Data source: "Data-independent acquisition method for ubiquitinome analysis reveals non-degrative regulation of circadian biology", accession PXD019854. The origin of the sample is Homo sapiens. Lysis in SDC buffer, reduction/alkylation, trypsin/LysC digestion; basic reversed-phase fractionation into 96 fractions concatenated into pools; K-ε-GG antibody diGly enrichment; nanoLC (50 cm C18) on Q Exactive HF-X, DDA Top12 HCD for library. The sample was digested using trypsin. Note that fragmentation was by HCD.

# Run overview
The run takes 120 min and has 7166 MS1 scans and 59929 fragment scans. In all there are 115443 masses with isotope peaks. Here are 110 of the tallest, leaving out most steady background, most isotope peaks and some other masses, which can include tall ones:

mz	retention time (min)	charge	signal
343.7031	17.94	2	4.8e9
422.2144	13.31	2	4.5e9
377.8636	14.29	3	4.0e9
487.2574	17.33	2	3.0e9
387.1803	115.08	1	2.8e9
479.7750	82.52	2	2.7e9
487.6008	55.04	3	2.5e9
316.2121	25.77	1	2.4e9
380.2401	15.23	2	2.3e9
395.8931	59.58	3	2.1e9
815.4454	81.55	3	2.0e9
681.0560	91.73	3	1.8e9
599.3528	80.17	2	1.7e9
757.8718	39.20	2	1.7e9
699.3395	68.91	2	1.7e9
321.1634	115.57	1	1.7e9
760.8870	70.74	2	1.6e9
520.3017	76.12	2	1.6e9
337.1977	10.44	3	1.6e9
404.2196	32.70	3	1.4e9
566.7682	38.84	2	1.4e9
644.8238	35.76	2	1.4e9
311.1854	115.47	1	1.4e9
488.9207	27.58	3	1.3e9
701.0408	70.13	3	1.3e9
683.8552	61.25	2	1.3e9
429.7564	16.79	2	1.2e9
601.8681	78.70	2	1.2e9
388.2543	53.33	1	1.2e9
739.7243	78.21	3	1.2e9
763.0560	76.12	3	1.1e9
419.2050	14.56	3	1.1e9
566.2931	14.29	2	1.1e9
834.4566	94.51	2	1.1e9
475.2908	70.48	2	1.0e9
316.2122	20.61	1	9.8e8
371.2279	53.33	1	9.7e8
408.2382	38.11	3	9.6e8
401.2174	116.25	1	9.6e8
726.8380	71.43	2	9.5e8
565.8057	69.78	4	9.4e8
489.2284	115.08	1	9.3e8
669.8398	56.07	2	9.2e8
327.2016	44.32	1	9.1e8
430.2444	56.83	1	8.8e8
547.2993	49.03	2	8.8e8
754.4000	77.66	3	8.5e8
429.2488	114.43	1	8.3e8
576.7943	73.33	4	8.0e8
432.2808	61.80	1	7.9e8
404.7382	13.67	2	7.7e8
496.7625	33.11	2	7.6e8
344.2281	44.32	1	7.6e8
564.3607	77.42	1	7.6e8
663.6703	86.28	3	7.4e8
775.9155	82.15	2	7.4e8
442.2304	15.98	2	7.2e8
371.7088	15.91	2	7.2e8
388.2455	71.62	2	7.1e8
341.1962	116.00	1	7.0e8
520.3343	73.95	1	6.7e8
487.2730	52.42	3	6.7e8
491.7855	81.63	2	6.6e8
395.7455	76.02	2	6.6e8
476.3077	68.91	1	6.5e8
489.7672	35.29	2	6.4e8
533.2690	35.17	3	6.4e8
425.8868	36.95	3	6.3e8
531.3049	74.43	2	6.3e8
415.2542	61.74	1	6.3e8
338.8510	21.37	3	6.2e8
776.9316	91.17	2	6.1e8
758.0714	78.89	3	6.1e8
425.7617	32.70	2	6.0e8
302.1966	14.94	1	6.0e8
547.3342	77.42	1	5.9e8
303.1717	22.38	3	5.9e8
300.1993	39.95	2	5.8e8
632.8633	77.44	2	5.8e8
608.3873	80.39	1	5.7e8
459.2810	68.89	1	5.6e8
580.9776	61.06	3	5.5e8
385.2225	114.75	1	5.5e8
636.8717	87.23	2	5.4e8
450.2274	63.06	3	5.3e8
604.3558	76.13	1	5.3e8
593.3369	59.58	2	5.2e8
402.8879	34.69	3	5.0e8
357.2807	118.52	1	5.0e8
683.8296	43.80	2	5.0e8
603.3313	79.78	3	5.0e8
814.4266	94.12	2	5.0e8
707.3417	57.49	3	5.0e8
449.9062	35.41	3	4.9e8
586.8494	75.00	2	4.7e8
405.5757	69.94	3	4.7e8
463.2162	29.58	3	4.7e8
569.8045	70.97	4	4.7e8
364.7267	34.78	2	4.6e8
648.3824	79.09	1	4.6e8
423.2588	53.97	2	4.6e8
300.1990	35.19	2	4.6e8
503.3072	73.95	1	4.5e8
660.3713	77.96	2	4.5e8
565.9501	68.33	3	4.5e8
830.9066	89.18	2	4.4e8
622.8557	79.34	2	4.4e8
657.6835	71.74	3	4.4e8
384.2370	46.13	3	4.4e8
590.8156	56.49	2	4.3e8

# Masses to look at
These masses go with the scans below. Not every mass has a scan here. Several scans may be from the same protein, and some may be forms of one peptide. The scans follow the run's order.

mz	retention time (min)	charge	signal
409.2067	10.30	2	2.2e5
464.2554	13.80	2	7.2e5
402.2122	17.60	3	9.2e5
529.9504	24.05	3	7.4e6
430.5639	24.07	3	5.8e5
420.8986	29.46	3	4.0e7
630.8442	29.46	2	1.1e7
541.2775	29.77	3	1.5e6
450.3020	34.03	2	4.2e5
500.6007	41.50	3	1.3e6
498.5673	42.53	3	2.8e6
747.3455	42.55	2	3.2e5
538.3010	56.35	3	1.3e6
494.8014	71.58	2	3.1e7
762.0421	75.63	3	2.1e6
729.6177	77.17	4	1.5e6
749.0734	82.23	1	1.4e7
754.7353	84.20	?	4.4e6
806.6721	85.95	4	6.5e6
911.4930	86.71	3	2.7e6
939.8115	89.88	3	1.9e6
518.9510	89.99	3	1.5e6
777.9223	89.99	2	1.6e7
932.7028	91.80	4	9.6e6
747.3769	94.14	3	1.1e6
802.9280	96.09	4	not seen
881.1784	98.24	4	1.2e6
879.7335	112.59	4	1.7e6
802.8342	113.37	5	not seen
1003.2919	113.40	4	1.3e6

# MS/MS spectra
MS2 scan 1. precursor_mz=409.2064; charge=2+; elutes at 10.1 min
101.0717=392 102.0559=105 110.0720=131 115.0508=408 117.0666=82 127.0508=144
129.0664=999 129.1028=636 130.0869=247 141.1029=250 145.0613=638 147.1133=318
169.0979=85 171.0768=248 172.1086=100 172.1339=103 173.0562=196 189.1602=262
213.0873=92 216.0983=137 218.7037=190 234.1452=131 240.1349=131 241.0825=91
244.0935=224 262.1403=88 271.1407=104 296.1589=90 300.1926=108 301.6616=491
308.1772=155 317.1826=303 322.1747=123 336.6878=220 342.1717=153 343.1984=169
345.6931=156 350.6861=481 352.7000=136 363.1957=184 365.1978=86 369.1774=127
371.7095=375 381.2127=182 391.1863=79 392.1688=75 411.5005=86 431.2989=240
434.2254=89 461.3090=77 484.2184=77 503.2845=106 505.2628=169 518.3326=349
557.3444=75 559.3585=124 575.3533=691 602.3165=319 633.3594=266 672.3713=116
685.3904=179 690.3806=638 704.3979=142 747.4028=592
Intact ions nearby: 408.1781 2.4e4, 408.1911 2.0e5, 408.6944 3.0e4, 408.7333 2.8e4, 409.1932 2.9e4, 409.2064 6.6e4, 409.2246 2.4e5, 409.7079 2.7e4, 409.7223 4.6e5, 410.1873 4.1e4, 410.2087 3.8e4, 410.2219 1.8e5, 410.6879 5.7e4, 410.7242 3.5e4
Explained peaks: 147.1133 = y(1), 234.1452 = y(2), 434.2254 = y(4), 505.2628 = y(5), 602.3165 = y(6), 301.6616 = y(6)++, 145.0613 = b(2), 216.0983 = b(3), 129.1028 = y(1)-H2O, 130.0869 = y(1)-NH3, 127.0508 = b(2)-H2O, 117.0666 = a(2), 102.0559 = immonium E
Call: SGAPAAESK
Estimated probability: 90%
Runners-up: none close
Source protein: 14 kDa phosphohistidine phosphatase (PHPT1, Q9NRX4)

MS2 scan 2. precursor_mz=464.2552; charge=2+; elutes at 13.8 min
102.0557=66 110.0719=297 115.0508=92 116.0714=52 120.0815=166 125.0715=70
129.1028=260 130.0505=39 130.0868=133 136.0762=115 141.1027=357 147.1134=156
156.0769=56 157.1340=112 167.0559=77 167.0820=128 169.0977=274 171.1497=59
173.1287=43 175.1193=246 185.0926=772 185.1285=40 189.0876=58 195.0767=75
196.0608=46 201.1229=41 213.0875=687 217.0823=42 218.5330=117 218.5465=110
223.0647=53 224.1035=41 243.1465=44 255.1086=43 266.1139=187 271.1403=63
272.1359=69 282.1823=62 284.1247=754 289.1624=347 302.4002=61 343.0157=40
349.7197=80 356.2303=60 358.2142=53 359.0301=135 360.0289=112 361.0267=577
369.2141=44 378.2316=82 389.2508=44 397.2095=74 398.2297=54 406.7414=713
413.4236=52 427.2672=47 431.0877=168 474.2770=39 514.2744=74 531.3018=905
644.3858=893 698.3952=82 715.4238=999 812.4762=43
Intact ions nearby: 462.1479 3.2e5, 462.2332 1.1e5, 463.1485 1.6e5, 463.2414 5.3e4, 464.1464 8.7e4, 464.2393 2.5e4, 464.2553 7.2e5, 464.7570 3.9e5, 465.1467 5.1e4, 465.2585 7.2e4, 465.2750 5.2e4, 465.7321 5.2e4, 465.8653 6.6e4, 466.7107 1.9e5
Explained peaks: 175.1193 = y(1), 289.1624 = y(2), 531.3018 = y(3), 644.3858 = y(4), 715.4238 = y(5), 358.2142 = y(5)++, 812.4762 = y(6), 406.7414 = y(6)++, 213.0875 = b(2), 284.1247 = b(3), 397.2095 = b(4), 272.1359 = y(2)-NH3, 514.2744 = y(3)-NH3, 698.3952 = y(5)-NH3, 398.2297 = y(6)-NH3++, 195.0767 = b(2)-H2O, 266.1139 = b(3)-H2O, 185.0926 = a(2), 369.2141 = a(4), 141.1027 = int PA-CO, 157.1340 = int AL-CO, 169.0977 = int PA, 185.1285 = int AL, 282.1823 = int PAL, 356.2303 = int LK[GG], 427.2672 = int ALK[GG]
Call: DPALK[GG]NR
Estimated probability: 99%
Runners-up: none close
Source protein: Ciliary neurotrophic factor receptor subunit alpha (CNTFR, P26992)

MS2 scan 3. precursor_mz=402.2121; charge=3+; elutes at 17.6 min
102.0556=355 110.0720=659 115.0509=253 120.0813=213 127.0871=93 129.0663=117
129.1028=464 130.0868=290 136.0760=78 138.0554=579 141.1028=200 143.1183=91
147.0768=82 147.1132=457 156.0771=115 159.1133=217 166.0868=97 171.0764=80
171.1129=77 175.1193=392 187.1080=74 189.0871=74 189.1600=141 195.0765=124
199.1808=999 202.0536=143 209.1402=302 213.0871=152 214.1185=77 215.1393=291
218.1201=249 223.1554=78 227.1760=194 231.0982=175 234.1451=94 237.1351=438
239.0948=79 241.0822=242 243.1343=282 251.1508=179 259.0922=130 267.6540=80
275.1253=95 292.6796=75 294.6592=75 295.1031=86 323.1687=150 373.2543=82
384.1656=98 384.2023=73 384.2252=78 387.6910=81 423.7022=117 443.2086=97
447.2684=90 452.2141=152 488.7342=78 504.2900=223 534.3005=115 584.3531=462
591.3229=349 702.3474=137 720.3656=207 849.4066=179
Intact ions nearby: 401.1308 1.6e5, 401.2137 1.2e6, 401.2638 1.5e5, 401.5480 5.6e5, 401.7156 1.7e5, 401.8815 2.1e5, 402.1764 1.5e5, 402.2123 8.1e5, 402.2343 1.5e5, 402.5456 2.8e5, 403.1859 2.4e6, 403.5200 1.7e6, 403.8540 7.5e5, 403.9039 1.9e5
Explained peaks: 175.1193 = y(1), 504.2900 = y(3), 591.3229 = y(4), 720.3656 = y(5), 849.4066 = y(6), 227.1760 = b(2), 199.1808 = a(2), 102.0556 = immonium E
Call: LLEEESSK[GG]R
Estimated probability: 90%
Runners-up: none close
Source protein: Switch-associated protein 70 (SWAP70, Q9UH65)

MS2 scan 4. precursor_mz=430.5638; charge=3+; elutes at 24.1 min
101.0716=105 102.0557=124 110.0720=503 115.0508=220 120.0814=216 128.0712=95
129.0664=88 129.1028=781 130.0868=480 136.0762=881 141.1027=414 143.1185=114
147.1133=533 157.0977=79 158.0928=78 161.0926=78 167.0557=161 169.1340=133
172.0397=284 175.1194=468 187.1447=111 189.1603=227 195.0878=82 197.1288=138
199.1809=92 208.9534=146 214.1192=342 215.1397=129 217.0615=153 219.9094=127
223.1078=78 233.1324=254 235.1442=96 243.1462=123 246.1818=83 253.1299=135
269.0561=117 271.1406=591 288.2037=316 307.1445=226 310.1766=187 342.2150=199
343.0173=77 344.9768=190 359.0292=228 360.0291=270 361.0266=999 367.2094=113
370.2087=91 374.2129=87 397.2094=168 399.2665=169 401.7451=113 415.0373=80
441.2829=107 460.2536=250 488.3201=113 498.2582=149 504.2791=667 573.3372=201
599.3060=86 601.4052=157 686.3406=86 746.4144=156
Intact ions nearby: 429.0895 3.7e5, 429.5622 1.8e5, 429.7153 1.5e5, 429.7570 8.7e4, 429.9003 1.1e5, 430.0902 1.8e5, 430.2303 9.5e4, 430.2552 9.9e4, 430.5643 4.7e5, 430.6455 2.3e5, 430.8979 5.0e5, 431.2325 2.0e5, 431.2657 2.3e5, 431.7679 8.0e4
Explained peaks: 147.1133 = y(1), 310.1766 = y(2), 397.2094 = y(3), 498.2582 = y(4), 599.3060 = y(5), 686.3406 = y(6), 342.2150 = b(2), 441.2829 = b(3), 129.1028 = y(1)-H2O, 130.0868 = y(1)-NH3, 136.0762 = immonium Y
Call: VK[GG]VYSTTSYK
Estimated probability: 99%
Runners-up: none close
Source protein: U3 small nucleolar RNA-associated protein 15 homolog (UTP15, Q8TED0)

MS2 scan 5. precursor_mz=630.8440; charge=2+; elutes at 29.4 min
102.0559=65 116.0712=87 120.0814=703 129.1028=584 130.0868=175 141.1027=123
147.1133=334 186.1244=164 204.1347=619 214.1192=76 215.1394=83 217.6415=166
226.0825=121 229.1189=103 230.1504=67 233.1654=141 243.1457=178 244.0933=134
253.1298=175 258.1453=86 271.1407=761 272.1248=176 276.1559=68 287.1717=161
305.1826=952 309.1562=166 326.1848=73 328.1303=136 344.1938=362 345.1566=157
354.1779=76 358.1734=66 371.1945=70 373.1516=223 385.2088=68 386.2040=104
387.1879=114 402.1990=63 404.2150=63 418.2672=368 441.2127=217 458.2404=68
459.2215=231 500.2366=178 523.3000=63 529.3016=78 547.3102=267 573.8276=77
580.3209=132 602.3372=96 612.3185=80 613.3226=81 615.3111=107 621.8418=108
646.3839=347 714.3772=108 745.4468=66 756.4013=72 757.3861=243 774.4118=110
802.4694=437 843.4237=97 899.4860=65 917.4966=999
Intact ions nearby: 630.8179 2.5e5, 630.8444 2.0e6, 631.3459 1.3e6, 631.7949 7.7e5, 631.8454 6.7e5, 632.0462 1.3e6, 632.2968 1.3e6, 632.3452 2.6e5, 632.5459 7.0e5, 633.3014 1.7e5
Explained peaks: 147.1133 = y(1), 204.1347 = y(2), 305.1826 = y(3), 418.2672 = y(4), 547.3102 = y(5), 646.3839 = y(6), 745.4468 = y(7), 802.4694 = y(8), 917.4966 = y(9), 580.3209 = y(10)++, 344.1938 = b(2), 459.2215 = b(3), 615.3111 = b(5), 714.3772 = b(6), 843.4237 = b(7), 129.1028 = y(1)-H2O, 130.0868 = y(1)-NH3, 186.1244 = y(2)-H2O, 287.1717 = y(3)-H2O, 529.3016 = y(5)-H2O, 899.4860 = y(9)-H2O, 326.1848 = b(2)-H2O, 441.2127 = b(3)-H2O, 621.8418 = parent-H2O++, 215.1394 = int IT, 229.1189 = int VE, 272.1248 = int DGV, 358.1734 = int K[GG]D, 371.1945 = int DGVV, 385.2088 = int GVVE, 102.0559 = immonium E
Call: TK[GG]DGVVEITGK
Estimated probability: 99%
Runners-up: none close
Source protein: Heat shock protein beta-1 (HSPB1, P04792)

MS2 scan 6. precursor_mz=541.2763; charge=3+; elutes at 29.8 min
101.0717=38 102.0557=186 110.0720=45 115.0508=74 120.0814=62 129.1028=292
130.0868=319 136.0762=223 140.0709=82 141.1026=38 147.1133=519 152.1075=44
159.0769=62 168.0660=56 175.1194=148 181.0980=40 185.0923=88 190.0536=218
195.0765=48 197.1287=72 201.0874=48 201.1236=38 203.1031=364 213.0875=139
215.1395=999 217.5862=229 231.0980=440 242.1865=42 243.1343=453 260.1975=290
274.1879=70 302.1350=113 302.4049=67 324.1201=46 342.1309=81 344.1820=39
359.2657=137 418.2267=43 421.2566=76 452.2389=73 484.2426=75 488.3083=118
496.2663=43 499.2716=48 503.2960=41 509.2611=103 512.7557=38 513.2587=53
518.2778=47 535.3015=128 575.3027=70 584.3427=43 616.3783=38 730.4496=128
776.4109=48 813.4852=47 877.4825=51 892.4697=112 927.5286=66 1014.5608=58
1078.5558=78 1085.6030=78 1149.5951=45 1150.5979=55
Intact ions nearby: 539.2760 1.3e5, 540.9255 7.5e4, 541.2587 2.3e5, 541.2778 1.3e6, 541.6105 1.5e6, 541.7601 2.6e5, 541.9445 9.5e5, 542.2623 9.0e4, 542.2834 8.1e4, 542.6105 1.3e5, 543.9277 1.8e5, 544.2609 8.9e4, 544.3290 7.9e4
Explained peaks: 147.1133 = y(1), 260.1975 = y(2), 359.2657 = y(3), 488.3083 = y(4), 730.4496 = y(5), 877.4825 = y(6), 496.2663 = y(7)++, 1078.5558 = y(8), 1149.5951 = y(9), 575.3027 = y(9)++, 243.1343 = b(2), 344.1820 = b(3), 129.1028 = y(1)-H2O, 130.0868 = y(1)-NH3, 242.1865 = y(2)-H2O, 813.4852 = y(6)-CH4SO, 927.5286 = y(7)-CH4SO, 1014.5608 = y(8)-CH4SO, 1085.6030 = y(9)-CH4SO, 215.1395 = a(2), 159.0769 = int AS, 201.0874 = int EA, 203.1031 = int ET-CO, 213.0875 = int ET-H2O, 231.0980 = int ET, 302.1350 = int TEA, 584.3427 = int K[GG]EVL, 102.0557 = immonium E, 1150.5979 = y(9) M+1
Call: LETEASNM[Oxidation]K[GG]EVLK
Estimated probability: 99%
Runners-up: none close
Source protein: Adenomatous polyposis coli protein (APC, P25054)

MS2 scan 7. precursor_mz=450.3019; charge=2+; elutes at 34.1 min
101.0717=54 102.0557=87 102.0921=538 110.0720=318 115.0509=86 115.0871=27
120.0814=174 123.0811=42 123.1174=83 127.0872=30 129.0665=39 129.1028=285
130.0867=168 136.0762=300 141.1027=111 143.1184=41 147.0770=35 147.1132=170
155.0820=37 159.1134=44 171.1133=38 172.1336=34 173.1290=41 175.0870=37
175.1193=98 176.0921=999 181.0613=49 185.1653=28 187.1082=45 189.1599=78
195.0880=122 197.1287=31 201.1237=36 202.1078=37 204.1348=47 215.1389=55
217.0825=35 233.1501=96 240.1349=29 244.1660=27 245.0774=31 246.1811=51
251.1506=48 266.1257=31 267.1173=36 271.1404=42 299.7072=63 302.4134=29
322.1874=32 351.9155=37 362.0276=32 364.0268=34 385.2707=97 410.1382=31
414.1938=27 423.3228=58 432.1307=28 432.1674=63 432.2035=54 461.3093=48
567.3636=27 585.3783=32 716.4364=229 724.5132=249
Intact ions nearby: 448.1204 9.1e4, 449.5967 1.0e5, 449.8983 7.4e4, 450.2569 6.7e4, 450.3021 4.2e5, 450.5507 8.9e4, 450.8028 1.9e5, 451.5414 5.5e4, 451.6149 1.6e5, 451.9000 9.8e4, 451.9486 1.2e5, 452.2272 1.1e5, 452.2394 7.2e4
Explained peaks: none made
Call: unassigned

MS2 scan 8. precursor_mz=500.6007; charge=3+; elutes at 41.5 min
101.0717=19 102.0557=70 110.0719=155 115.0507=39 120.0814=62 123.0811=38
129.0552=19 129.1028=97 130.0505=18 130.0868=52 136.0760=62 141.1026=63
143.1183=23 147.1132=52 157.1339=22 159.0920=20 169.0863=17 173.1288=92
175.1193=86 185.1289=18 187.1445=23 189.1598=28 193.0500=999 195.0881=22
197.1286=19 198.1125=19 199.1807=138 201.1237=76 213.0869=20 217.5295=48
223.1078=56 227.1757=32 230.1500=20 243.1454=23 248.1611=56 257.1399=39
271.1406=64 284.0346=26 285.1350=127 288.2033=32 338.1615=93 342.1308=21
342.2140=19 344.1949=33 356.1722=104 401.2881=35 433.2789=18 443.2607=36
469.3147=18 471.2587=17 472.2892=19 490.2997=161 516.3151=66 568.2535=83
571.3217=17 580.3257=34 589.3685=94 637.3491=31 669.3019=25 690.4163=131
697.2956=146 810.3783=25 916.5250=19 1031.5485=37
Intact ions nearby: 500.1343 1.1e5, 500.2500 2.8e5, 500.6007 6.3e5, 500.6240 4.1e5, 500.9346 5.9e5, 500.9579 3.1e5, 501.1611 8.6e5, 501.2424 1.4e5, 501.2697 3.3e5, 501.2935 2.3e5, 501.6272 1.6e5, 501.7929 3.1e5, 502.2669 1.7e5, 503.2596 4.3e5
Explained peaks: 147.1132 = y(1), 248.1611 = y(2), 490.2997 = y(3), 589.3685 = y(4), 690.4163 = y(5), 285.1350 = b(2), 356.1722 = b(3), 568.2535 = b(5), 697.2956 = b(6), 810.3783 = b(7), 129.1028 = y(1)-H2O, 130.0868 = y(1)-NH3, 230.1500 = y(2)-H2O, 472.2892 = y(3)-H2O, 338.1615 = b(3)-H2O, 257.1399 = a(2), 669.3019 = a(6), 342.1308 = int PDE, 443.2607 = int TVK[GG], 102.0557 = immonium E, 110.0719 = immonium H, 120.0814 = immonium F
Call: HFAPDELTVK[GG]TK
Estimated probability: 99%
Runners-up: none close
Source protein: Heat shock protein beta-1 (HSPB1, P04792)

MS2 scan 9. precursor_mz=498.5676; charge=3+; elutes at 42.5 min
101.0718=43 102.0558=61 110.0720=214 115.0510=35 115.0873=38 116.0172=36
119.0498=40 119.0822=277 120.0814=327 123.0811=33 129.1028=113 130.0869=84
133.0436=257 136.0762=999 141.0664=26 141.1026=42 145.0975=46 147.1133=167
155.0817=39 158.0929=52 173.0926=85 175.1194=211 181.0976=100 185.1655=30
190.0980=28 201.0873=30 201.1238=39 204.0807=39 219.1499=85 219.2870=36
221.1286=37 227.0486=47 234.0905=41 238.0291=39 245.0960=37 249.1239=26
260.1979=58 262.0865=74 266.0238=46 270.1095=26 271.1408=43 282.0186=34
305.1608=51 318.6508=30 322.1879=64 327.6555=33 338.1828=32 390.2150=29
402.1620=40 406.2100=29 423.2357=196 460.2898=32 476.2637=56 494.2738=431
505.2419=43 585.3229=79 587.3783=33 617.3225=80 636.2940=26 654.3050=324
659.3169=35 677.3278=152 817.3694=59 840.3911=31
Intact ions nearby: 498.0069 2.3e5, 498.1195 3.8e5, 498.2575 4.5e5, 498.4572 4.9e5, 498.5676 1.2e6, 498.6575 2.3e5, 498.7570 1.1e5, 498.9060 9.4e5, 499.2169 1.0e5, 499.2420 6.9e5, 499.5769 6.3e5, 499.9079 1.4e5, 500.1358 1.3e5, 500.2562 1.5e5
Explained peaks: 175.1194 = y(1), 322.1879 = y(2), 423.2357 = y(3), 494.2738 = y(4), 654.3050 = y(5), 327.6555 = y(5)++, 817.3694 = y(6), 390.2150 = b(2), 505.2419 = b(3), 677.3278 = b(5), 840.3911 = b(6), 158.0929 = y(1)-NH3, 305.1608 = y(2)-NH3, 406.2100 = y(3)-NH3, 476.2637 = y(4)-H2O, 636.2940 = y(5)-H2O, 318.6508 = y(5)-H2O++, 659.3169 = b(5)-H2O, 145.0975 = int TA-CO, 155.0817 = int TA-H2O, 173.0926 = int TA, 221.1286 = int TF-CO, 249.1239 = int TF, 120.0814 = immonium F, 133.0436 = immonium C(cam), 136.0762 = immonium Y
Call: FK[GG]DTAYC[Carbamidomethyl]ATFR
Estimated probability: 99%
Runners-up: none close
Source protein: U3 small nucleolar RNA-associated protein 15 homolog (UTP15, Q8TED0)

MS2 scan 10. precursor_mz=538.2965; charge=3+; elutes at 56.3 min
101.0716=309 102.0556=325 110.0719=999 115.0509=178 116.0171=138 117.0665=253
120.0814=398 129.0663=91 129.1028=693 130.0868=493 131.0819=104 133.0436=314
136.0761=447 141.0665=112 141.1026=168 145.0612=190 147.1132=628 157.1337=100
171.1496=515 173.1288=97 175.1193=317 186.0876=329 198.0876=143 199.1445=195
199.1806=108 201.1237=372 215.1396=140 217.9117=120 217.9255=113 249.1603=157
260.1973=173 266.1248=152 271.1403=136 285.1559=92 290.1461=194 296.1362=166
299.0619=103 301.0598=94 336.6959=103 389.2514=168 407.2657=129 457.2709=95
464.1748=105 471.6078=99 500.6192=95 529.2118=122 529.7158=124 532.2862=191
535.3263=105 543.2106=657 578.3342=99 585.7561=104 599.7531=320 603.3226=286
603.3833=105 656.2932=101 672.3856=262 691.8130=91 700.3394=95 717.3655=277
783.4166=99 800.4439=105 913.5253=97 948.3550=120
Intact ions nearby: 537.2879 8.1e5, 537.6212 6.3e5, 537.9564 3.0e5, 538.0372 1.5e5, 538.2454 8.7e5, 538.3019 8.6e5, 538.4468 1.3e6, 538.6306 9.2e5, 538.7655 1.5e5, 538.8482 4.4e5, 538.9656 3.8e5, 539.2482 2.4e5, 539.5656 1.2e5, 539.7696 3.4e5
Explained peaks: 147.1132 = y(1), 260.1973 = y(2), 407.2657 = y(3), 535.3263 = y(4), 672.3856 = y(5), 336.6959 = y(5)++, 800.4439 = y(6), 913.5253 = y(7), 457.2709 = y(7)++, 578.3342 = y(9)++, 145.0612 = b(2), 129.1028 = y(1)-H2O, 130.0868 = y(1)-NH3, 783.4166 = y(6)-NH3, 198.0876 = b(3)-H2O, 117.0665 = a(2), 101.0716 = immonium Q, 102.0556 = immonium E, 110.0719 = immonium H, 120.0814 = immonium F
Call: GSAK[GG]ELLQHQFLK
Estimated probability: 90%
Runners-up: none close
Source protein: Serine/threonine-protein kinase PAK 1 (PAK1, Q13153)

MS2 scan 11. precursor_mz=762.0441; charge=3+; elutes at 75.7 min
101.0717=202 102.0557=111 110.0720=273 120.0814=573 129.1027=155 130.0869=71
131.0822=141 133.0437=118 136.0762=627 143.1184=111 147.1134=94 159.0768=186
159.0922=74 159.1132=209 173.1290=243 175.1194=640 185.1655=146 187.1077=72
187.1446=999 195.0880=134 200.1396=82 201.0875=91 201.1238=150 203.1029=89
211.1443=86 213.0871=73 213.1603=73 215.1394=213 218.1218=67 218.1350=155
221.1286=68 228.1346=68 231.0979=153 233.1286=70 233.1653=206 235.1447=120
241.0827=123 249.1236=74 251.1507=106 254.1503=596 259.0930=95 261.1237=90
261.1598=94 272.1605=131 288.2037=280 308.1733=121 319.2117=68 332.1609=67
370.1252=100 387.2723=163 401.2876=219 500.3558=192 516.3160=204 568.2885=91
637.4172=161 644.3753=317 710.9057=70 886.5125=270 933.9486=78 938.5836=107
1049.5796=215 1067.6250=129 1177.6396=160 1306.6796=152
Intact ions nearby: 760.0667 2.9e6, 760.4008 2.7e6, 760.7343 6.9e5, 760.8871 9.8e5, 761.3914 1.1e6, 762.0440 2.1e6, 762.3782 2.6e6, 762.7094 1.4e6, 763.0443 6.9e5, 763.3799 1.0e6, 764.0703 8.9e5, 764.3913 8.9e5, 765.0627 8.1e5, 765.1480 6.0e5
Explained peaks: 175.1194 = y(1), 288.2037 = y(2), 401.2876 = y(3), 516.3160 = y(4), 644.3753 = y(5), 886.5125 = y(6), 1049.5796 = y(7), 1177.6396 = y(8), 1306.6796 = y(9), 159.0768 = b(2), 272.1605 = b(3), 254.1503 = b(3)-H2O, 131.0822 = a(2), 173.1290 = int SL-CO, 201.0875 = int EA, 201.1238 = int SL, 203.1029 = int TE-CO, 213.0871 = int TE-H2O, 221.1286 = int FT-CO, 231.0979 = int TE, 233.1653 = int LF-CO, 241.0827 = int EE-H2O, 249.1236 = int FT, 259.0930 = int EE, 261.1598 = int LF, 101.0717 = immonium Q, 102.0557 = immonium E, 120.0814 = immonium F, 136.0762 = immonium Y
Call: ASLFTEEEAEQYK[GG]QDLIR
Estimated probability: 99%
Runners-up: none close
Source protein: Zinc finger BED domain-containing protein 4 (ZBED4, O75132)

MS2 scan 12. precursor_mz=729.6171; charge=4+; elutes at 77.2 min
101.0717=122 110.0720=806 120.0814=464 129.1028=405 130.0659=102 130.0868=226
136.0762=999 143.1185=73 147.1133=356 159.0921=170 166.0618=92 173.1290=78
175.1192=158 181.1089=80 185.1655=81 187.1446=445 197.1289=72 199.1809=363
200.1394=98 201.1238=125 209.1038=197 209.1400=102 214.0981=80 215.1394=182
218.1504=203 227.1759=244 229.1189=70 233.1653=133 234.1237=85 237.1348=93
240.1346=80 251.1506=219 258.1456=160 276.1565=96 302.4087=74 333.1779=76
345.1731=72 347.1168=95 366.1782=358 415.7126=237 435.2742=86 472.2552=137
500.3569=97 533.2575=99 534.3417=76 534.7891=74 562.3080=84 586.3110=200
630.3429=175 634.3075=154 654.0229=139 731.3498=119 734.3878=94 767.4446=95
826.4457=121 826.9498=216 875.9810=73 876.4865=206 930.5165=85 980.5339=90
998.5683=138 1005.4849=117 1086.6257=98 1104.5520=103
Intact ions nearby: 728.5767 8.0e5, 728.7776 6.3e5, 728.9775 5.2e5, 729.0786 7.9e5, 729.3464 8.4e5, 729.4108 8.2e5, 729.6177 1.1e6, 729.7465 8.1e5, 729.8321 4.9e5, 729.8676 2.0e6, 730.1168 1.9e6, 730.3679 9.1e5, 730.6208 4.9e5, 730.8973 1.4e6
Explained peaks: 147.1133 = y(1), 218.1504 = y(2), 333.1779 = y(3), 533.2575 = y(5), 634.3075 = y(6), 1005.4849 = y(8), 1104.5520 = y(9), 251.1506 = b(2), 366.1782 = b(3), 731.3498 = b(6), 415.7126 = b(7)++, 472.2552 = b(8)++, 586.3110 = b(10)++, 129.1028 = y(1)-H2O, 130.0868 = y(1)-NH3, 200.1394 = y(2)-H2O, 201.1238 = y(2)-NH3, 734.3878 = b(14)-H2O++, 199.1809 = int LI-CO, 209.1400 = int HV-CO, 227.1759 = int LI, 229.1189 = int VE, 237.1348 = int HV, 240.1346 = int VGT-H2O, 258.1456 = int VGT, 110.0720 = immonium H, 136.0762 = immonium Y
Call: LHDVEHVLIDVGTGYYVEK[GG]TAEDAK
Estimated probability: 99%
Runners-up: none close
Source protein: Prefoldin subunit 5 (PFDN5, Q99471)

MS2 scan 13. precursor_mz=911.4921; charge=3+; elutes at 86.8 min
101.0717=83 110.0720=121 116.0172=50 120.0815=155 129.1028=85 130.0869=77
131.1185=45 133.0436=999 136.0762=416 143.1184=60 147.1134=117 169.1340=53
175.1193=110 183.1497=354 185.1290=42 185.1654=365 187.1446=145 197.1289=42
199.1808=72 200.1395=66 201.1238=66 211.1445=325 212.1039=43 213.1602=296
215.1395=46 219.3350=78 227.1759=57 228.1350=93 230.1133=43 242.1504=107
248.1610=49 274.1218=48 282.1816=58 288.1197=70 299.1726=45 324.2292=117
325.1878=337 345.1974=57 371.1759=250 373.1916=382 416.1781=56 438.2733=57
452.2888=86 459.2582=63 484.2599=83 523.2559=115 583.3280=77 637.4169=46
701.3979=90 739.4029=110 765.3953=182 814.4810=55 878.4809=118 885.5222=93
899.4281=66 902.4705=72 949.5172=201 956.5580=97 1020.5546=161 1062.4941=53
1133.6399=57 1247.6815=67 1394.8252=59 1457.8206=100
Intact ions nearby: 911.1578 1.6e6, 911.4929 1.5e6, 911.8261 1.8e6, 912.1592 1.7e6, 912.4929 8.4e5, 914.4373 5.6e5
Explained peaks: 147.1134 = y(1), 248.1610 = y(2), 523.2559 = y(4), 765.3953 = y(5), 878.4809 = y(6), 949.5172 = y(7), 1020.5546 = y(8), 1133.6399 = y(9), 1247.6815 = y(10), 1457.8206 = y(12), 213.1602 = b(2), 373.1916 = b(3), 583.3280 = b(5), 129.1028 = y(1)-H2O, 130.0869 = y(1)-NH3, 459.2582 = y(4)-CH4SO, 701.3979 = y(5)-CH4SO, 814.4810 = y(6)-CH4SO, 885.5222 = y(7)-CH4SO, 956.5580 = y(8)-CH4SO, 185.1654 = a(2), 345.1974 = a(3), 288.1197 = int TAD, 299.1726 = int NLA, 324.2292 = int PII, 325.1878 = int PIN, 371.1759 = int LC[Carbamidomethyl]P, 416.1781 = int QTAD, 438.2733 = int PINL, 452.2888 = int PIIQ, 484.2599 = int LC[Carbamidomethyl]PI, 101.0717 = immonium Q, 133.0436 = immonium C(cam), 136.0762 = immonium Y
Call: VLC[Carbamidomethyl]PIIQTADYPINLAAIK[GG]M[Oxidation]QTK at M+1
Estimated probability: 99%
Runners-up: none close
Source protein: CLIP-associating protein 2 (CLASP2, O75122) (or a close relative)

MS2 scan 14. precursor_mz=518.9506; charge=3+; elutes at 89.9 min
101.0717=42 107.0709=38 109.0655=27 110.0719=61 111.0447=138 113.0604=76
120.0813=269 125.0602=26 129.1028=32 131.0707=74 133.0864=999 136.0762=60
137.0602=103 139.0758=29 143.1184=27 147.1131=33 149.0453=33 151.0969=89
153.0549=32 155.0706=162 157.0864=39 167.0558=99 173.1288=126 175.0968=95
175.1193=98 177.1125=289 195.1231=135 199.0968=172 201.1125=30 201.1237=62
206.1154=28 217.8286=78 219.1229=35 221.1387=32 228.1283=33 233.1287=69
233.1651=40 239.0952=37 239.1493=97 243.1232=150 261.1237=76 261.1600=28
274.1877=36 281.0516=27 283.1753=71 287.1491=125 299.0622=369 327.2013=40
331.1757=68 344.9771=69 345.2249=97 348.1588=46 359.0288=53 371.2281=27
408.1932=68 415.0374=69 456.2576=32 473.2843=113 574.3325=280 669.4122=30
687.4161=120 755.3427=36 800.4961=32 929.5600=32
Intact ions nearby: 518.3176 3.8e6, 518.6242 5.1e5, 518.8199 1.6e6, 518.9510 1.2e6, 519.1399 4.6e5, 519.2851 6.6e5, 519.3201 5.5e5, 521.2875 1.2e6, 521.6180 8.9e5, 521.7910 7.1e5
Explained peaks: 175.1193 = y(1), 274.1877 = y(2), 345.2249 = y(3), 473.2843 = y(4), 574.3325 = y(5), 687.4161 = y(6), 800.4961 = y(7), 201.1237 = b(2), 348.1588 = b(3), 755.3427 = b(6), 456.2576 = y(4)-NH3, 929.5600 = y(8)-H2O, 173.1288 = a(2), 408.1932 = int PYF, 101.0717 = immonium Q, 120.0813 = immonium F, 136.0762 = immonium Y
Call: SLM[Oxidation]PYFLLTQAVR
Estimated probability: 99%
Runners-up: none close
Source protein: 26S proteasome non-ATPase regulatory subunit 3 (PSMD3, O43242)

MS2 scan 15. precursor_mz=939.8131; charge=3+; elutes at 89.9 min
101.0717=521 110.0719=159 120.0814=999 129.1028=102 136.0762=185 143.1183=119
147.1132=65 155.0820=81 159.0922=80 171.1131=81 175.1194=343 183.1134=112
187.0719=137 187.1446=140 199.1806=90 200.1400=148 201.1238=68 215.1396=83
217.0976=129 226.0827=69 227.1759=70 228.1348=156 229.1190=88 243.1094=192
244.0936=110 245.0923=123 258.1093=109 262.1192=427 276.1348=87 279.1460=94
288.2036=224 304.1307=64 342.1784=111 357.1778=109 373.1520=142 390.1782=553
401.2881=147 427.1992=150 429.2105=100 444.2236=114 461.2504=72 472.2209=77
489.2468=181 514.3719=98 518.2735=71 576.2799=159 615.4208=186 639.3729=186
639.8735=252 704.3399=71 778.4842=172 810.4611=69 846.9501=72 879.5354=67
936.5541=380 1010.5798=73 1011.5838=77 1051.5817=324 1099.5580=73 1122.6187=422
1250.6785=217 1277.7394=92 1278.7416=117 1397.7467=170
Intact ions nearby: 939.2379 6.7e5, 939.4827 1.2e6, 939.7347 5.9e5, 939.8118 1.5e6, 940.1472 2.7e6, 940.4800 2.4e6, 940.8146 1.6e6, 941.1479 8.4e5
Explained peaks: 175.1194 = y(1), 288.2036 = y(2), 401.2881 = y(3), 514.3719 = y(4), 615.4208 = y(5), 778.4842 = y(6), 879.5354 = y(7), 936.5541 = y(8), 1051.5817 = y(9), 1122.6187 = y(10), 1250.6785 = y(11), 1397.7467 = y(12), 262.1192 = b(2), 390.1782 = b(3), 489.2468 = b(4), 1099.5580 = y(18)-H2O++, 245.0923 = b(2)-NH3, 373.1520 = b(3)-NH3, 472.2209 = b(4)-NH3, 461.2504 = a(4), 187.0719 = int GE, 187.1446 = int TL-CO, 199.1806 = int LI-CO, 200.1400 = int QV-CO, 201.1238 = int LD-CO, 215.1396 = int TL, 227.1759 = int LI, 228.1348 = int QV, 229.1190 = int LD, 243.1094 = int NQ, 244.0936 = int DQ, 276.1348 = int QF, 342.1784 = int NQV, 357.1778 = int LDQ, 429.2105 = int GEK[GG], 518.2735 = int K[GG]FQ, 576.2799 = int FGEK[GG], 101.0717 = immonium Q, 120.0814 = immonium F, 136.0762 = immonium Y
Call: FNQVLDQFGEK[GG]FQADGTYTLIIR
Estimated probability: 99%
Runners-up: none close
Source protein: 26S proteasome non-ATPase regulatory subunit 3 (PSMD3, O43242)

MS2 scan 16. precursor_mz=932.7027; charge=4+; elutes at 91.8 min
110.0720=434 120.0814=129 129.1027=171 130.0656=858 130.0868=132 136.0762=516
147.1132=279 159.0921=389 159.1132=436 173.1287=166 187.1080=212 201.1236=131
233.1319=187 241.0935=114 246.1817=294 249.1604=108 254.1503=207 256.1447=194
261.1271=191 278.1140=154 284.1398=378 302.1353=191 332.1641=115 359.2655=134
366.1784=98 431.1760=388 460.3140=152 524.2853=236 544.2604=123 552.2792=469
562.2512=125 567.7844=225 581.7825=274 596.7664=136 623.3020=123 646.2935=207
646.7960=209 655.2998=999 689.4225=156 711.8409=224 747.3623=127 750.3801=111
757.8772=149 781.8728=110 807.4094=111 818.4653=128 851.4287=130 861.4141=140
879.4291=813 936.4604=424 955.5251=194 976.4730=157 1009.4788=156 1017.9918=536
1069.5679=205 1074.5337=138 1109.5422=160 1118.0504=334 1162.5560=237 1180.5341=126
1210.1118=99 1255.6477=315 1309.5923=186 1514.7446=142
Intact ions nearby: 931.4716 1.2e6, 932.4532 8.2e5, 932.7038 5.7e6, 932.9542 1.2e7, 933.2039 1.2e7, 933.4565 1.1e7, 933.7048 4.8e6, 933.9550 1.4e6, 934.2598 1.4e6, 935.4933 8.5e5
Explained peaks: 147.1132 = y(1), 246.1817 = y(2), 359.2655 = y(3), 460.3140 = y(4), 689.4225 = y(6), 818.4653 = y(7), 955.5251 = y(8), 1069.5679 = y(9), 1255.6477 = y(10), 1514.7446 = y(12), 757.8772 = y(12)++, 807.4094 = y(13)++, 936.4604 = y(16)++, 1017.9918 = y(17)++, 1074.5337 = y(18)++, 1118.0504 = y(19)++, 1210.1118 = y(21)++, 187.1080 = b(2), 302.1353 = b(3), 552.2792 = b(5), 750.3801 = b(7), 879.4291 = b(8), 976.4730 = b(9), 1162.5560 = b(10), 581.7825 = b(10)++, 1309.5923 = b(11), 655.2998 = b(11)++, 711.8409 = b(12)++, 747.3623 = b(13)++, 129.1027 = y(1)-H2O, 130.0868 = y(1)-NH3, 1009.4788 = y(17)-NH3++, 1109.5422 = y(19)-NH3++, 861.4141 = b(8)-H2O, 646.2935 = b(11)-H2O++, 781.8728 = b(14)-H2O++, 159.1132 = a(2), 524.2853 = a(5), 851.4287 = a(8), 173.1287 = int SL-CO, 201.1236 = int SL, 233.1319 = int M[Oxidation]L-CO, 256.1447 = int PW-CO, 261.1271 = int M[Oxidation]L, 278.1140 = int YN, 284.1398 = int PW, 332.1641 = int M[Oxidation]LA, 366.1784 = int DLH, 431.1760 = int PWM[Oxidation], 544.2604 = int PWM[Oxidation]L, 110.0720 = immonium H, 136.0762 = immonium Y, 159.0921 = immonium W, 646.7960 = b(11)-H2O++ M+1
Call: SVDLHPTEPWM[Oxidation]LASLYNGSVC[Carbamidomethyl]VWNHETQTLVK
Estimated probability: 99%
Runners-up: none close
Source protein: Coatomer subunit beta' (COPB2, P35606)

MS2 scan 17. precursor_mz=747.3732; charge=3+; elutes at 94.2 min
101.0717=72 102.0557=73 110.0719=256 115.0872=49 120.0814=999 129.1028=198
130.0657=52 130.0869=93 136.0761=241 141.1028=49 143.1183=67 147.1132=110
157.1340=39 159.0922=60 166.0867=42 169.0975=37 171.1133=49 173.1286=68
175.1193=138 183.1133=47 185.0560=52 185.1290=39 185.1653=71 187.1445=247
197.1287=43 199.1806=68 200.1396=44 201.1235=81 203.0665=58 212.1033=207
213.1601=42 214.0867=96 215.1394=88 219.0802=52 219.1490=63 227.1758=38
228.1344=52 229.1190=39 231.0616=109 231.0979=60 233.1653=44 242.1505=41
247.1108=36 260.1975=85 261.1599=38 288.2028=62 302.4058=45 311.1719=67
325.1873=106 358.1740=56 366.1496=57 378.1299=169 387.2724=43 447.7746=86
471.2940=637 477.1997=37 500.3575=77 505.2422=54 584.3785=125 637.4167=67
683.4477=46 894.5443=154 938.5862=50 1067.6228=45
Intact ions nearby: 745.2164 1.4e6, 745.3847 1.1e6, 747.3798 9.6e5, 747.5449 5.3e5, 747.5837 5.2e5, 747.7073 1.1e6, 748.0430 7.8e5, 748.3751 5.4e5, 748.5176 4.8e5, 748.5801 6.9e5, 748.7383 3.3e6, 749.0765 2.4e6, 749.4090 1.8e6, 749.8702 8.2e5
Explained peaks: 147.1132 = y(1), 260.1975 = y(2), 471.2940 = y(4), 584.3785 = y(5), 683.4477 = y(6), 894.5443 = y(8), 447.7746 = y(8)++, 231.0616 = b(2), 378.1299 = b(3), 477.1997 = b(4), 129.1028 = y(1)-H2O, 130.0869 = y(1)-NH3, 203.0665 = a(2), 185.1653 = int VI-CO, 200.1396 = int NL-CO, 212.1033 = int PN, 213.1601 = int VI, 219.0802 = int M[Oxidation]A, 228.1344 = int NL, 247.1108 = int VM[Oxidation], 311.1719 = int PNV, 325.1873 = int IPN, 358.1740 = int K[GG]D, 366.1496 = int M[Oxidation]AF, 505.2422 = int FK[GG]D, 120.0814 = immonium F
Call: DDFVM[Oxidation]AFFK[GG]DPNVIPNLK
Estimated probability: 99%
Runners-up: none close
Source protein: Cilia- and flagella-associated protein 300 (CFAP300, Q9BRQ4)

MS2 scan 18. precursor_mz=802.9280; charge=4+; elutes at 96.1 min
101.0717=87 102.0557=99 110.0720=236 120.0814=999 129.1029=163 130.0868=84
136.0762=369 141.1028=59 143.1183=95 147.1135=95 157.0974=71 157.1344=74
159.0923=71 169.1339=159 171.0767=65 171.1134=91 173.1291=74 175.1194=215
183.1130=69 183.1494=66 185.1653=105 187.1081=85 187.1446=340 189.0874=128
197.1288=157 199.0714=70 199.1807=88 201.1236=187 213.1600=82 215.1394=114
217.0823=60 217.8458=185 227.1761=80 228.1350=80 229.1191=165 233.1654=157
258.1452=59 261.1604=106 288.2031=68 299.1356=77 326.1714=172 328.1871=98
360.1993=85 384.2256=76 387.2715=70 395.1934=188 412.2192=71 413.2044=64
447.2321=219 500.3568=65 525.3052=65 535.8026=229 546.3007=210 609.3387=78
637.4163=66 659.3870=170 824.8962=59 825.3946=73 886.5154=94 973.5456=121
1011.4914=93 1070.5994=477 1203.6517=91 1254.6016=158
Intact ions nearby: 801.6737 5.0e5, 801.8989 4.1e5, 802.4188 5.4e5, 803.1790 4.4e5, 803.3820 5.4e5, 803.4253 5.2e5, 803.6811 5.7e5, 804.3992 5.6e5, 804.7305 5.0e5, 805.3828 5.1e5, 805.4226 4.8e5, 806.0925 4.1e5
Explained peaks: 175.1194 = y(1), 360.1993 = y(4), 447.2321 = y(5), 546.3007 = y(6), 659.3870 = y(7), 886.5154 = y(10), 973.5456 = y(11), 1070.5994 = y(12), 535.8026 = y(12)++, 609.3387 = y(13)++, 1203.6517 = y(24)++, 189.0874 = b(2), 1254.6016 = b(12), 171.0767 = b(2)-H2O, 824.8962 = b(16)-H2O++, 825.3946 = b(16)-NH3++, 143.1183 = int GL-CO, 169.1339 = int PV-CO, 171.1134 = int GL, 173.1291 = int LS-CO, 183.1130 = int LS-H2O, 185.1653 = int VL-CO, 187.1081 = int SV, 197.1288 = int PV, 199.0714 = int SE-H2O, 199.1807 = int LL-CO, 201.1236 = int LS, 213.1600 = int VL, 217.0823 = int SE, 227.1761 = int LL, 228.1350 = int GGL, 229.1191 = int VE, 233.1654 = int LF-CO, 258.1452 = int VSA, 261.1604 = int LF, 299.1356 = int PSGG, 326.1714 = int PVE, 412.2192 = int PSGGL, 413.2044 = int PVES, 525.3052 = int PSGGLL, 101.0717 = immonium Q, 102.0557 = immonium E, 110.0720 = immonium H, 120.0814 = immonium F
Call: TSESVLSVEHGQPVESVLLFPSGGLLVSAGGR
Estimated probability: 90%
Runners-up: none close
Source protein: U3 small nucleolar RNA-associated protein 15 homolog (UTP15, Q8TED0)

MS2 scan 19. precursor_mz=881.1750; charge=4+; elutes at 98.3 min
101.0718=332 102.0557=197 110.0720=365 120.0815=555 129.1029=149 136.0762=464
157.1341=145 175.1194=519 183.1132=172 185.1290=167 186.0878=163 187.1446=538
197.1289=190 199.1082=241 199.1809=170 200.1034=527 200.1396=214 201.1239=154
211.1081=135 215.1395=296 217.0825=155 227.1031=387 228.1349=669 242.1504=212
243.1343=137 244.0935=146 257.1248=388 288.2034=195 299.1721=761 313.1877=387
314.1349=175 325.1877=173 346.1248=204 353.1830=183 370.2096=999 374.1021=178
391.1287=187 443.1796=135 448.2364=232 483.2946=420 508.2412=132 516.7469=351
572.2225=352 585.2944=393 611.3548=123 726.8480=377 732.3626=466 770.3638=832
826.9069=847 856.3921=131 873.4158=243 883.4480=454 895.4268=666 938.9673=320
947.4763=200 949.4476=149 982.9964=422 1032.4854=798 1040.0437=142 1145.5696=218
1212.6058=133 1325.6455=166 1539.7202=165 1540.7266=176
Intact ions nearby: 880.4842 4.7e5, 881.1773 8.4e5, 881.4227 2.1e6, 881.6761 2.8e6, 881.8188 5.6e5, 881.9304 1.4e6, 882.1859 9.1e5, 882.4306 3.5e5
Explained peaks: 175.1194 = y(1), 288.2034 = y(2), 448.2364 = y(3), 585.2944 = y(4), 732.3626 = y(5), 895.4268 = y(6), 1032.4854 = y(7), 516.7469 = y(7)++, 1145.5696 = y(8), 726.8480 = y(11)++, 1539.7202 = y(12), 770.3638 = y(12)++, 826.9069 = y(13)++, 883.4480 = y(14)++, 947.4763 = y(15)++, 982.9964 = y(16)++, 228.1349 = b(2), 299.1721 = b(3), 370.2096 = b(4), 483.2946 = b(5), 611.3548 = b(6), 873.4158 = b(8), 938.9673 = y(15)-NH3++, 211.1081 = b(2)-NH3, 353.1830 = b(4)-NH3, 856.3921 = b(8)-NH3, 200.1396 = a(2), 157.1341 = int AI-CO, 183.1132 = int LS-H2O, 185.1290 = int AI, 186.0878 = int NA, 199.1082 = int PE-CO, 200.1034 = int AQ, 201.1239 = int LS, 215.1395 = int EI-CO, 217.0825 = int ES, 227.1031 = int PE, 242.1504 = int IQ, 243.1343 = int EI, 244.0935 = int QD, 257.1248 = int NAA, 313.1877 = int AIQ, 314.1349 = int PES, 346.1248 = int ESE, 391.1287 = int QDM[Oxidation], 443.1796 = int PESE, 572.2225 = int PESEE, 101.0718 = immonium Q, 102.0557 = immonium E, 110.0720 = immonium H, 120.0815 = immonium F, 136.0762 = immonium Y, 1540.7266 = y(12) M+1
Call: INAAIQDM[Oxidation]PESEEIAQLLSGSYIHYFHC[Carbamidomethyl]LR
Estimated probability: 99%
Runners-up: none close
Source protein: CDK5 regulatory subunit-associated protein 3 (CDK5RAP3, Q96JB5)

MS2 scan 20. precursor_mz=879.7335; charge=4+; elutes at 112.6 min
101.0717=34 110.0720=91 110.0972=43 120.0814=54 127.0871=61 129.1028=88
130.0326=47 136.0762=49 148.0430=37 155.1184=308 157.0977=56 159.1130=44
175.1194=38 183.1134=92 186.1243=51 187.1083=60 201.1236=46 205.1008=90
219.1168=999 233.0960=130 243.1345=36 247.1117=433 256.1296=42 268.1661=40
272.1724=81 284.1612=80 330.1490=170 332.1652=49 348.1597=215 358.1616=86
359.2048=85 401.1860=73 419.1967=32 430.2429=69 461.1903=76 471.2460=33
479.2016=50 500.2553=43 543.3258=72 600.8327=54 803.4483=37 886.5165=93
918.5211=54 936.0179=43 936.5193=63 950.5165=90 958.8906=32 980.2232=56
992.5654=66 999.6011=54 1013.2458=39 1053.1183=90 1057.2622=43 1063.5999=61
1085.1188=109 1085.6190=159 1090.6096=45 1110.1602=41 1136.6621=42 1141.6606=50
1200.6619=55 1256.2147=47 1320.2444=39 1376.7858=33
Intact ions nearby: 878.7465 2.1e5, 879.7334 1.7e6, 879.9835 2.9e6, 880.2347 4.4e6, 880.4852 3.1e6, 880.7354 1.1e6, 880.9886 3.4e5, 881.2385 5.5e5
Explained peaks: 175.1194 = y(1), 272.1724 = y(2), 359.2048 = y(3), 430.2429 = y(4), 543.3258 = y(5), 803.4483 = y(7), 950.5165 = y(8), 1063.5999 = y(9), 1200.6619 = y(10), 600.8327 = y(10)++, 936.0179 = y(16)++, 992.5654 = y(17)++, 1085.1188 = y(19)++, 1141.6606 = y(20)++, 1320.2444 = y(23)++, 1376.7858 = y(24)++, 980.2232 = y(26)+++, 1013.2458 = y(27)+++, 1090.6096 = y(29)+++, 247.1117 = b(2), 348.1597 = b(3), 479.2016 = b(4), 886.5165 = y(8)-CH4SO, 999.6011 = y(9)-CH4SO, 1136.6621 = y(10)-CH4SO, 1053.1183 = y(19)-CH4SO++, 183.1134 = b(2)-CH4SO, 284.1612 = b(3)-CH4SO, 330.1490 = b(3)-H2O, 461.1903 = b(4)-H2O, 219.1168 = a(2), 159.1130 = int VS-CO, 186.1243 = int GK, 187.1083 = int VS, 201.1236 = int VT, 205.1008 = int TM-CO, 233.0960 = int TM, 243.1345 = int LE, 256.1296 = int ASP, 332.1652 = int VTM, 358.1616 = int LED, 419.1967 = int TMVS, 471.2460 = int LEDL, 101.0717 = immonium Q, 110.0720 = immonium H, 120.0814 = immonium F, 936.5193 = y(16)++ M+1, 1085.6190 = y(19)++ M+1
Call: M[Oxidation]VTMVSVLEDLIGKLTSLQLQHLFM[Oxidation]ILASPR
Estimated probability: 99%
Runners-up: none close
Source protein: CDK5 regulatory subunit-associated protein 3 (CDK5RAP3, Q96JB5)

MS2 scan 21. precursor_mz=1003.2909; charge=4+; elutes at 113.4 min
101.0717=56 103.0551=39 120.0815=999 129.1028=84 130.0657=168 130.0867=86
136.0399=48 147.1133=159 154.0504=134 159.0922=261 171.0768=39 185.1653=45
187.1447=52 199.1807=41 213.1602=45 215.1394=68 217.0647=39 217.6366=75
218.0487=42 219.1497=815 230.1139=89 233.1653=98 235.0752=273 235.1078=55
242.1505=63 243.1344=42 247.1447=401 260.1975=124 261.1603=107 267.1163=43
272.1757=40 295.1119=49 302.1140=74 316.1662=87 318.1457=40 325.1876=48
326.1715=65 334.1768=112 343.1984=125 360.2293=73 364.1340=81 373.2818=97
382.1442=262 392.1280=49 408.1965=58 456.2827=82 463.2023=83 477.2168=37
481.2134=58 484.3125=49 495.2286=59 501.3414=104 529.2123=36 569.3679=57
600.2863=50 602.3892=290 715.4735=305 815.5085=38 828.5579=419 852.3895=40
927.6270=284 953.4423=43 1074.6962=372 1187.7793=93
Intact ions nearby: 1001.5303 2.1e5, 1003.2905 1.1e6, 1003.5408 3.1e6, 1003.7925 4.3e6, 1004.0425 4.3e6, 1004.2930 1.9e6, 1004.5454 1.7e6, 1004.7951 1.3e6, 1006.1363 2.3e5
Explained peaks: 147.1133 = y(1), 260.1975 = y(2), 373.2818 = y(3), 187.1447 = y(3)++, 501.3414 = y(4), 602.3892 = y(5), 715.4735 = y(6), 828.5579 = y(7), 927.6270 = y(8), 1074.6962 = y(9), 1187.7793 = y(10), 247.1447 = b(2), 334.1768 = b(3), 481.2134 = b(4), 129.1028 = y(1)-H2O, 130.0867 = y(1)-NH3, 484.3125 = y(4)-NH3, 316.1662 = b(3)-H2O, 463.2023 = b(4)-H2O, 953.4423 = b(8)-H2O, 219.1497 = a(2), 185.1653 = int LV-CO, 213.1602 = int LV, 215.1394 = int TL, 217.0647 = int SM[Oxidation]-H2O, 230.1139 = int TQ, 233.1653 = int FL-CO, 235.0752 = int SM[Oxidation], 235.1078 = int FS, 242.1505 = int IQ, 243.1344 = int LE, 261.1603 = int FL, 267.1163 = int M[Oxidation]F-CO, 295.1119 = int M[Oxidation]F, 302.1140 = int DW, 325.1876 = int LTQ-H2O, 343.1984 = int LTQ, 360.2293 = int LFV, 364.1340 = int FSM[Oxidation]-H2O, 382.1442 = int FSM[Oxidation], 408.1965 = int M[Oxidation]FL, 456.2827 = int LLTQ, 495.2286 = int SM[Oxidation]FL, 529.2123 = int FSM[Oxidation]F, 101.0717 = immonium Q, 120.0815 = immonium F, 159.0922 = immonium W
Call: VFSM[Oxidation]FLETLVDFIQVHKDDLQDWLFVLLTQLLK
Estimated probability: 90%
Runners-up: none close
Source protein: CLIP-associating protein 2 (CLASP2, O75122)

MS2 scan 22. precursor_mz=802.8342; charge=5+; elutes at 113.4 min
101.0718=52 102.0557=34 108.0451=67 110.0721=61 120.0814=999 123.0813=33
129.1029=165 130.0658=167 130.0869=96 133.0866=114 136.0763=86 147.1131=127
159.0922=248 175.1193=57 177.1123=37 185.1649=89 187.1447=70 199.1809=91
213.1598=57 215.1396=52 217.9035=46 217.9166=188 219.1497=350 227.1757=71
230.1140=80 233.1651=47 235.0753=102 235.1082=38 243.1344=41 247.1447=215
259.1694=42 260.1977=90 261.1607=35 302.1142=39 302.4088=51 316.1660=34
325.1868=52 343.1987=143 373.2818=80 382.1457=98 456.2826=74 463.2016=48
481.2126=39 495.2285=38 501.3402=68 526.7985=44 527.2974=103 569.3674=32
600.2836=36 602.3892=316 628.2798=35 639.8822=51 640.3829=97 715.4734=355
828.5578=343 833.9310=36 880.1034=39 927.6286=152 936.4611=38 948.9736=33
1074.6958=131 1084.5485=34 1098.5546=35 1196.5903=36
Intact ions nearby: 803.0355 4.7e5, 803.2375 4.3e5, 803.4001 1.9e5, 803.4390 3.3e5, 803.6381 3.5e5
The same neutral mass as scan 21, at another charge and at about the same time. Shared peaks include that scan's y(3), y(3)++, y(4), y(5), y(6), y(7), y(8) and y(9).
Explained peaks: 147.1131 = y(1), 260.1977 = y(2), 373.2818 = y(3), 187.1447 = y(3)++, 501.3402 = y(4), 602.3892 = y(5), 715.4734 = y(6), 828.5578 = y(7), 927.6286 = y(8), 1074.6958 = y(9), 247.1447 = b(2), 481.2126 = b(4), 628.2798 = b(5), 1084.5485 = b(9), 129.1029 = y(1)-H2O, 130.0869 = y(1)-NH3, 316.1660 = b(3)-H2O, 463.2016 = b(4)-H2O, 219.1497 = a(2), 600.2836 = a(5), 185.1649 = int LV-CO, 199.1809 = int LL-CO, 213.1598 = int LV, 215.1396 = int TL, 227.1757 = int LL, 230.1140 = int TQ, 233.1651 = int FL-CO, 235.0753 = int SM[Oxidation], 235.1082 = int FS, 243.1344 = int LE, 261.1607 = int FL, 302.1142 = int DW, 325.1868 = int LTQ-H2O, 343.1987 = int LTQ, 382.1457 = int FSM[Oxidation], 456.2826 = int LLTQ, 495.2285 = int SM[Oxidation]FL, 101.0718 = immonium Q, 102.0557 = immonium E, 110.0721 = immonium H, 120.0814 = immonium F, 159.0922 = immonium W
Call: VFSM[Oxidation]FLETLVDFIQVHKDDLQDWLFVLLTQLLK
Estimated probability: 90%
Runners-up: none close
Source protein: CLIP-associating protein 2 (CLASP2, O75122)

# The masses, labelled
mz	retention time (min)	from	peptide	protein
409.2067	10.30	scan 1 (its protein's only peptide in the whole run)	SGAPAAESK	PHPT1 (rests on one peptide)
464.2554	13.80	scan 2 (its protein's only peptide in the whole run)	DPALK[GG]NR	CNTFR (rests on one peptide)
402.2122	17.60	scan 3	LLEEESSK[GG]R	SWAP70
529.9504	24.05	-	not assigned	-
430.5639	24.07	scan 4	VK[GG]VYSTTSYK	UTP15
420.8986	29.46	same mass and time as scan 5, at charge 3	TK[GG]DGVVEITGK	HSPB1
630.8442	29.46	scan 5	TK[GG]DGVVEITGK	HSPB1
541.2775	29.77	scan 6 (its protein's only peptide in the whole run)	LETEASNM[Oxidation]K[GG]EVLK	APC (rests on one peptide)
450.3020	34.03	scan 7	not assigned	-
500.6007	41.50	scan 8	HFAPDELTVK[GG]TK	HSPB1
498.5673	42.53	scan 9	FK[GG]DTAYC[Carbamidomethyl]ATFR	UTP15
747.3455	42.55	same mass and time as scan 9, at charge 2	FK[GG]DTAYC[Carbamidomethyl]ATFR	UTP15
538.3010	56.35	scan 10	GSAK[GG]ELLQHQFLK	PAK1
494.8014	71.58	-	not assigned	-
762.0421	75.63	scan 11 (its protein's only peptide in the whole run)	ASLFTEEEAEQYK[GG]QDLIR	ZBED4 (rests on one peptide)
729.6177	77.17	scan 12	LHDVEHVLIDVGTGYYVEK[GG]TAEDAK	PFDN5
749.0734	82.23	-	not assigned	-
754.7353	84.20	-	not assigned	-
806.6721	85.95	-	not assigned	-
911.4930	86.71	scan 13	VLC[Carbamidomethyl]PIIQTADYPINLAAIK[GG]M[Oxidation]QTK at M+1	CLASP2 (or a close relative)
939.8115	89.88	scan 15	FNQVLDQFGEK[GG]FQADGTYTLIIR	PSMD3
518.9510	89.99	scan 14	SLM[Oxidation]PYFLLTQAVR	PSMD3
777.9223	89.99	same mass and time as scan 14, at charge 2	SLM[Oxidation]PYFLLTQAVR	PSMD3
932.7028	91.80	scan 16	SVDLHPTEPWM[Oxidation]LASLYNGSVC[Carbamidomethyl]VWNHETQTLVK	COPB2
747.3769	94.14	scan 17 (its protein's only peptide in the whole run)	DDFVM[Oxidation]AFFK[GG]DPNVIPNLK	CFAP300 (rests on one peptide)
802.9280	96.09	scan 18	TSESVLSVEHGQPVESVLLFPSGGLLVSAGGR	UTP15
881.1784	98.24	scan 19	INAAIQDM[Oxidation]PESEEIAQLLSGSYIHYFHC[Carbamidomethyl]LR	CDK5RAP3
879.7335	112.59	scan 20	M[Oxidation]VTMVSVLEDLIGKLTSLQLQHLFM[Oxidation]ILASPR	CDK5RAP3
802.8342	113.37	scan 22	VFSM[Oxidation]FLETLVDFIQVHKDDLQDWLFVLLTQLLK	CLASP2
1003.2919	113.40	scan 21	VFSM[Oxidation]FLETLVDFIQVHKDDLQDWLFVLLTQLLK	CLASP2

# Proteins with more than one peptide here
- Scans 4, 9 and 18: 3 peptides of U3 small nucleolar RNA-associated protein 15 homolog (UTP15, Q8TED0). These scans cover residues 79-89, 196-227 and 272-281 of its 518 residues.
- Scans 5 and 8: 2 peptides of Heat shock protein beta-1 (HSPB1, P04792). These scans cover residues 103-123 of its 205 residues.
- Scans 13, 21 and 22: 2 peptides of CLIP-associating protein 2 (CLASP2, O75122). These scans cover residues 711-743 and 1182-1204 of its 1294 residues. 1 of the peptides could also come from a close relative.
- Scans 14 and 15: 2 peptides of 26S proteasome non-ATPase regulatory subunit 3 (PSMD3, O43242). These scans cover residues 356-368 and 375-397 of its 534 residues.
- Scans 19 and 20: 2 peptides of CDK5 regulatory subunit-associated protein 3 (CDK5RAP3, Q96JB5). These scans cover residues 41-70 and 398-428 of its 506 residues.